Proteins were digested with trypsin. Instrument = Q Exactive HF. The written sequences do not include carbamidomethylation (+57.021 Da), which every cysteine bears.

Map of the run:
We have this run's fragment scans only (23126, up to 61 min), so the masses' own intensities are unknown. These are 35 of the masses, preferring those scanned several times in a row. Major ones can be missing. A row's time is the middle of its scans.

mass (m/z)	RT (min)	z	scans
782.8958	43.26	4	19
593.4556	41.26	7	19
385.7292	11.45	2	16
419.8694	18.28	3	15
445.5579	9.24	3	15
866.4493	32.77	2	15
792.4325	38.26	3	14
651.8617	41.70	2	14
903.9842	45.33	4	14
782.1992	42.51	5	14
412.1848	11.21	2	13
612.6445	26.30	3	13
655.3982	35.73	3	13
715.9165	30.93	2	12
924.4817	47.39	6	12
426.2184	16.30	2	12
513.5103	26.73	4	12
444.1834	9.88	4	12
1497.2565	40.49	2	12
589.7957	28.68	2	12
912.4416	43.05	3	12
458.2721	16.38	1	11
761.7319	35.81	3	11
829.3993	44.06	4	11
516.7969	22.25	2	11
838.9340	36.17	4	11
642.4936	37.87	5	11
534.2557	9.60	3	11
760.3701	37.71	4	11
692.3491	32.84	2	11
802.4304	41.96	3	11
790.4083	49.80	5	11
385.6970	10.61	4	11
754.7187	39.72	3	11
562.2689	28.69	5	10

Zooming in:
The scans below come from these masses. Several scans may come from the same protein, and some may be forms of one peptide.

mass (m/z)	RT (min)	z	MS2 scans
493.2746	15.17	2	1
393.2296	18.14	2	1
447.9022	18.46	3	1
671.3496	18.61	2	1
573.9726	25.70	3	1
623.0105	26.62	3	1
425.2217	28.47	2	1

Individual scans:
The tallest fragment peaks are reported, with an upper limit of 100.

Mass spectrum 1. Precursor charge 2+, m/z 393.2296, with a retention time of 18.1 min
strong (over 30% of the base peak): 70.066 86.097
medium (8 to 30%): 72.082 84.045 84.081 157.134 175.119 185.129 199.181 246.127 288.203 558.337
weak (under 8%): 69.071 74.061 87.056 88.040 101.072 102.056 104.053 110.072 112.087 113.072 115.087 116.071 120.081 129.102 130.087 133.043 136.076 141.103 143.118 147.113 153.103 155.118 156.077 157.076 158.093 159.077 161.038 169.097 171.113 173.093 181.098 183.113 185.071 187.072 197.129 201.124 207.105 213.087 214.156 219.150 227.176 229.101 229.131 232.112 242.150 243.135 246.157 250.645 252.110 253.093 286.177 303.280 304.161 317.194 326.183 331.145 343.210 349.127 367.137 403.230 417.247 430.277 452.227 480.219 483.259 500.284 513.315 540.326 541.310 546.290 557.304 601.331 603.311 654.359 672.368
Best match: LATPDLR, very high
Fragment matches: 175.119 [y1 +R] | 288.203 [y2 +L] | 403.230 [y3 +D] | 500.284 [y4 +P] | 250.645 [y4++] | 601.331 [y5 +T] | 672.368 [y6 +A] | 185.129 [b2 +LA] | 286.177 [b3 +T] | 158.093 [y1-NH3] | 483.259 [y4-NH3] | 654.359 [y6-H2O] | 157.134 [a2] | 173.093 [internal AT] | 213.087 [internal PD] | 70.066 [immonium P] | 74.061 [immonium T] | 86.097 [immonium L/I] | 88.040 [immonium D] | 112.087 [immonium R-NH3]

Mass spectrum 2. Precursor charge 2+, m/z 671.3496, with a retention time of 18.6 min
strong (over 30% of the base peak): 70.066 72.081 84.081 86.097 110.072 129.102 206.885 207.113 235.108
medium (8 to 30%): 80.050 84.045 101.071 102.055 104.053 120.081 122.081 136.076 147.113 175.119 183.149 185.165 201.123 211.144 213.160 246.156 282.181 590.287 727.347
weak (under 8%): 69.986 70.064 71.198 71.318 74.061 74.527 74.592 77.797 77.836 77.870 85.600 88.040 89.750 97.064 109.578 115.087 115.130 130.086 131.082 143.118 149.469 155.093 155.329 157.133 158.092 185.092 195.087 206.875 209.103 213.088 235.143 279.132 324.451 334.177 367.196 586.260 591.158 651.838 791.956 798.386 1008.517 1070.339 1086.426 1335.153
Best match: SFVPLAHTNEAR, very high
Fragment matches: 175.119 [y1 +R] | 246.156 [y2 +A] | 590.287 [y5 +TNE] | 727.347 [y6 +H] | 798.386 [y7 +A] | 1008.517 [y9 +PL] | 235.108 [b2 +SF] | 334.177 [b3 +V] | 158.092 [y1-NH3] | 207.113 [a2] | 183.149 [internal PL-CO] | 209.103 [internal AH] | 211.144 [internal PL] | 282.181 [internal PLA] | 70.066 [immonium P] | 72.081 [immonium V] | 74.061 [immonium T] | 84.045 [immonium E-H2O] | 86.097 [immonium L/I] | 102.055 [immonium E] | 110.072 [immonium H] | 120.081 [immonium F]

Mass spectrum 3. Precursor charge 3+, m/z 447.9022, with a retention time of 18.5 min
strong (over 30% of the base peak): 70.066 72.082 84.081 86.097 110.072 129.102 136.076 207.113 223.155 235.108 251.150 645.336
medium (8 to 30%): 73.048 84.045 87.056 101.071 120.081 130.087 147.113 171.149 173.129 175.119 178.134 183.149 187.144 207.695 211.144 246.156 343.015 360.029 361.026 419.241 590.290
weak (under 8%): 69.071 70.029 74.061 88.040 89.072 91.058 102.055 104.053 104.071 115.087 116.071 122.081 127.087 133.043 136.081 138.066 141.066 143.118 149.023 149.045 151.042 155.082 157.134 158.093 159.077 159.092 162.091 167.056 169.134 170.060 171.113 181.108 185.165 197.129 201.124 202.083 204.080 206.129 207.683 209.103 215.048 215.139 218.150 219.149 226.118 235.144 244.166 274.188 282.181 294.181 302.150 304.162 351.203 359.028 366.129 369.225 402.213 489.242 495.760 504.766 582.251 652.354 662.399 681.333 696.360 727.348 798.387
The same neutral mass as scan 2, in a different charge state and at about the same time. Shared peaks include scan 2's b2, y1, y2, y5, y6 and y7.
Best match: SFVPLAHTNEAR, very high
Fragment matches: 175.119 [y1 +R] | 246.156 [y2 +A] | 489.242 [y4 +NE] | 590.290 [y5 +T] | 727.348 [y6 +H] | 798.387 [y7 +A] | 504.766 [y9++ +PL] | 235.108 [b2 +SF] | 158.093 [y1-NH3] | 495.760 [y9-H2O++] | 207.113 [a2] | 169.134 [internal VP-CO] | 181.108 [internal AH-CO] | 183.149 [internal PL-CO] | 197.129 [internal VP] | 209.103 [internal AH] | 211.144 [internal PL] | 282.181 [internal PLA] | 419.241 [internal PLAH] | 70.066 [immonium P] | 72.082 [immonium V] | 74.061 [immonium T] | 84.045 [immonium E-H2O] | 86.097 [immonium L/I] | 87.056 [immonium N] | 102.055 [immonium E] | 110.072 [immonium H] | 120.081 [immonium F]

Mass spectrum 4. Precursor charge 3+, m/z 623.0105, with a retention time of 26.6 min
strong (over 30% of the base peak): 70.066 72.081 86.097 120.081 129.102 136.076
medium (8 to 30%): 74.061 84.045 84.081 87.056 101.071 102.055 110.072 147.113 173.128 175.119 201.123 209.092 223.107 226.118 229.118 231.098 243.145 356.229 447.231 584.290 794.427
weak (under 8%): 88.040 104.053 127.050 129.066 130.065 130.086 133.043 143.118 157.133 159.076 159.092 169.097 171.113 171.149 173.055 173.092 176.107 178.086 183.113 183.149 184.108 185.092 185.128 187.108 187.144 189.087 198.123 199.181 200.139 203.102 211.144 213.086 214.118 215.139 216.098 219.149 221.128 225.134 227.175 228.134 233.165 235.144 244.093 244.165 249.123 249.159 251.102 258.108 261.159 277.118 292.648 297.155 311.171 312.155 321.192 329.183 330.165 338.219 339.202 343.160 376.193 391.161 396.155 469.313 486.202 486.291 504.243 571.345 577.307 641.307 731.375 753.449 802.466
Best match: NKILFENLTPLHANSR, very high
Fragment matches: 175.119 [y1 +R] | 376.193 [y3 +NS] | 447.231 [y4 +A] | 584.290 [y5 +H] | 292.648 [y5++] | 794.427 [y7 +PL] | 243.145 [b2 +NK] | 356.229 [b3 +I] | 469.313 [b4 +L] | 225.134 [b2-H2O] | 226.118 [b2-NH3] | 338.219 [b3-H2O] | 339.202 [b3-NH3] | 87.056 [a1] | 311.171 [internal NLT-H2O] | 329.183 [internal NLT] | 391.161 [internal FEN] | 504.243 [internal LFEN] | 70.066 [immonium P] | 74.061 [immonium T] | 84.045 [immonium E-H2O] | 84.081 [immonium K-NH3] | 86.097 [immonium L/I] | 102.055 [immonium E] | 110.072 [immonium H] | 120.081 [immonium F]

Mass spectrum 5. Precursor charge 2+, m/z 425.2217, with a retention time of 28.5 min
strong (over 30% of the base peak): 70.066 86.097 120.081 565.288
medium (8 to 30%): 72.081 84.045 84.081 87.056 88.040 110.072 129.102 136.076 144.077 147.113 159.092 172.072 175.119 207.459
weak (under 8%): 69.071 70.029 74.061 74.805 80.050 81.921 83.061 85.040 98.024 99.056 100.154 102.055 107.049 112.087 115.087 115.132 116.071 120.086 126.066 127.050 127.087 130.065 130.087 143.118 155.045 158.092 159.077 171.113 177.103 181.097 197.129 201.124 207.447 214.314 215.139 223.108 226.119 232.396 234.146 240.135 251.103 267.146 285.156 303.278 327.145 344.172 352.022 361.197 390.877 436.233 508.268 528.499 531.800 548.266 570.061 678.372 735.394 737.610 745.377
Best match: NGLGFWR, very high
Fragment matches: 175.119 [y1 +R] | 361.197 [y2 +W] | 508.268 [y3 +F] | 565.288 [y4 +G] | 678.372 [y5 +L] | 735.394 [y6 +G] | 172.072 [b2 +NG] | 285.156 [b3 +L] | 158.092 [y1-NH3] | 344.172 [y2-NH3] | 548.266 [y4-NH3] | 155.045 [b2-NH3] | 267.146 [b3-H2O] | 87.056 [a1] | 144.077 [a2] | 143.118 [internal GL-CO] | 171.113 [internal GL] | 86.097 [immonium L/I] | 112.087 [immonium R-NH3] | 120.081 [immonium F] | 159.092 [immonium W]

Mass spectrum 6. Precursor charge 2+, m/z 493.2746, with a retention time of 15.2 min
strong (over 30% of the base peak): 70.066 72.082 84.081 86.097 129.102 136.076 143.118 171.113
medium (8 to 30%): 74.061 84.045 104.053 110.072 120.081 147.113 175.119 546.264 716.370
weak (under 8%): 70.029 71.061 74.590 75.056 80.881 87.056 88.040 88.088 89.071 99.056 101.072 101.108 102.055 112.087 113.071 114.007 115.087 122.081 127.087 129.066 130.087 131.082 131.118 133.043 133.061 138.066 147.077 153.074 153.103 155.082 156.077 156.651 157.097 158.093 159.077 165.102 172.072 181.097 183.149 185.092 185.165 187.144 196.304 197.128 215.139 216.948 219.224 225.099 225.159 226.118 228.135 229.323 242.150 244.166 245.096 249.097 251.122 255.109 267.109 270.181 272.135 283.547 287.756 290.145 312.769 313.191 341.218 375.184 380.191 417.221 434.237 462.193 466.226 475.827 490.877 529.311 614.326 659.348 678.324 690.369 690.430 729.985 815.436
Best match: VAVGLEQNR, very high
Fragment matches: 175.119 [y1 +R] | 417.221 [y3 +QN] | 546.264 [y4 +E] | 659.348 [y5 +L] | 716.370 [y6 +G] | 815.436 [y7 +V] | 171.113 [b2 +VA] | 270.181 [b3 +V] | 158.093 [y1-NH3] | 272.135 [y2-NH3] | 153.103 [b2-H2O] | 143.118 [a2] | 129.102 [internal VG-CO] | 157.097 [internal VG] | 228.135 [internal AVG] | 341.218 [internal AVGL] | 72.082 [immonium V] | 84.045 [immonium E-H2O] | 86.097 [immonium L/I] | 87.056 [immonium N] | 101.072 [immonium Q] | 102.055 [immonium E] | 112.087 [immonium R-NH3]

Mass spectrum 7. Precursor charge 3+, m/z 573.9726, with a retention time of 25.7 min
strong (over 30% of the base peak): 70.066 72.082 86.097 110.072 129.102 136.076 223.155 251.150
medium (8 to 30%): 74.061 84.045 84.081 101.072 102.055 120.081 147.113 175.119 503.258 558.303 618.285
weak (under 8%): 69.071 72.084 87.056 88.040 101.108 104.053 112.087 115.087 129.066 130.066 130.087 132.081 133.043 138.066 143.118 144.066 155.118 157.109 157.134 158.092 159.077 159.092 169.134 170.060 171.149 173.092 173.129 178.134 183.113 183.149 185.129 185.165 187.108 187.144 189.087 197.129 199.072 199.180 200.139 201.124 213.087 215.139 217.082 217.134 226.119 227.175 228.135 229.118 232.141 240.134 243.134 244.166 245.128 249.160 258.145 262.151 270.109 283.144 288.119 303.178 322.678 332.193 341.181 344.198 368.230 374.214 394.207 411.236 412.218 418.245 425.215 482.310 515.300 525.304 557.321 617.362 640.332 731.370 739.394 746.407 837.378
Best match: HLPDKAIDVIDEAGAR, high
Fragment matches: 175.119 [y1 +R] | 303.178 [y3 +GA] | 374.214 [y4 +A] | 503.258 [y5 +E] | 618.285 [y6 +D] | 731.370 [y7 +I] | 251.150 [b2 +HL] | 157.109 [y1-H2O] | 158.092 [y1-NH3] | 322.678 [b6-H2O++] | 223.155 [a2] | 101.072 [internal AG-CO] | 129.066 [internal AG] | 157.134 [internal AI-CO] | 185.129 [internal AI] | 200.139 [internal KA] | 201.124 [internal ID-CO] | 213.087 [internal PD] | 229.118 [internal ID] | 341.181 [internal PDK] | 412.218 [internal PDKA] | 525.304 [internal PDKAI] | 640.332 [internal PDKAID] | 70.066 [immonium P] | 72.082 [immonium V] | 84.045 [immonium E-H2O] | 84.081 [immonium K-NH3] | 86.097 [immonium L/I] | 88.040 [immonium D] | 101.108 [immonium K] | 102.055 [immonium E] | 110.072 [immonium H] | 112.087 [immonium R-NH3]

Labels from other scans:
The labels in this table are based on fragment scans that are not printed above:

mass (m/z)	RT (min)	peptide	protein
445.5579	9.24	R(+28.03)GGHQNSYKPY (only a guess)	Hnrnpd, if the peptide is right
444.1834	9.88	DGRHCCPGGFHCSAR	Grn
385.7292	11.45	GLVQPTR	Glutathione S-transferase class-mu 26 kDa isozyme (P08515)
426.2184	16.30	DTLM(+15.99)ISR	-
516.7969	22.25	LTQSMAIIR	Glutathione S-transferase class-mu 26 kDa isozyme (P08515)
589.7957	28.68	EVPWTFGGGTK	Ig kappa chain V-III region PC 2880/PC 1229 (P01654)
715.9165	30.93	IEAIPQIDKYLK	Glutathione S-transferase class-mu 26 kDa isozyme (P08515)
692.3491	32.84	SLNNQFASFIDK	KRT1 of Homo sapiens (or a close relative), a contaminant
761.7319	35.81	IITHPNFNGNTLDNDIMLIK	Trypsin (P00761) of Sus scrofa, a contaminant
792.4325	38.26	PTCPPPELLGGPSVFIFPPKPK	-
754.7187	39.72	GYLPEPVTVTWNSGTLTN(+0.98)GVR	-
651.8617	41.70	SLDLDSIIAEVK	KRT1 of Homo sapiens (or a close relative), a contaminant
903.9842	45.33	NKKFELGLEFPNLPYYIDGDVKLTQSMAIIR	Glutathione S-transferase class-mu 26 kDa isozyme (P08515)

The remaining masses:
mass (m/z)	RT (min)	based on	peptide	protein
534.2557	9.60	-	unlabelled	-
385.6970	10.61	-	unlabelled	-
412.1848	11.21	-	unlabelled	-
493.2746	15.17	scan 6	VAVGLEQNR	-
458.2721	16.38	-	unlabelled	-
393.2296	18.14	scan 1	LATPDLR	-
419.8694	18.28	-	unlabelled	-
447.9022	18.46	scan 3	SFVPLAHTNEAR	-
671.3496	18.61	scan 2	SFVPLAHTNEAR	-
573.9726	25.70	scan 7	HLPDKAIDVIDEAGAR	-
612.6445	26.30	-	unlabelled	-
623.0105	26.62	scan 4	NKILFENLTPLHANSR	-
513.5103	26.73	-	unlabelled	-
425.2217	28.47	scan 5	NGLGFWR	-
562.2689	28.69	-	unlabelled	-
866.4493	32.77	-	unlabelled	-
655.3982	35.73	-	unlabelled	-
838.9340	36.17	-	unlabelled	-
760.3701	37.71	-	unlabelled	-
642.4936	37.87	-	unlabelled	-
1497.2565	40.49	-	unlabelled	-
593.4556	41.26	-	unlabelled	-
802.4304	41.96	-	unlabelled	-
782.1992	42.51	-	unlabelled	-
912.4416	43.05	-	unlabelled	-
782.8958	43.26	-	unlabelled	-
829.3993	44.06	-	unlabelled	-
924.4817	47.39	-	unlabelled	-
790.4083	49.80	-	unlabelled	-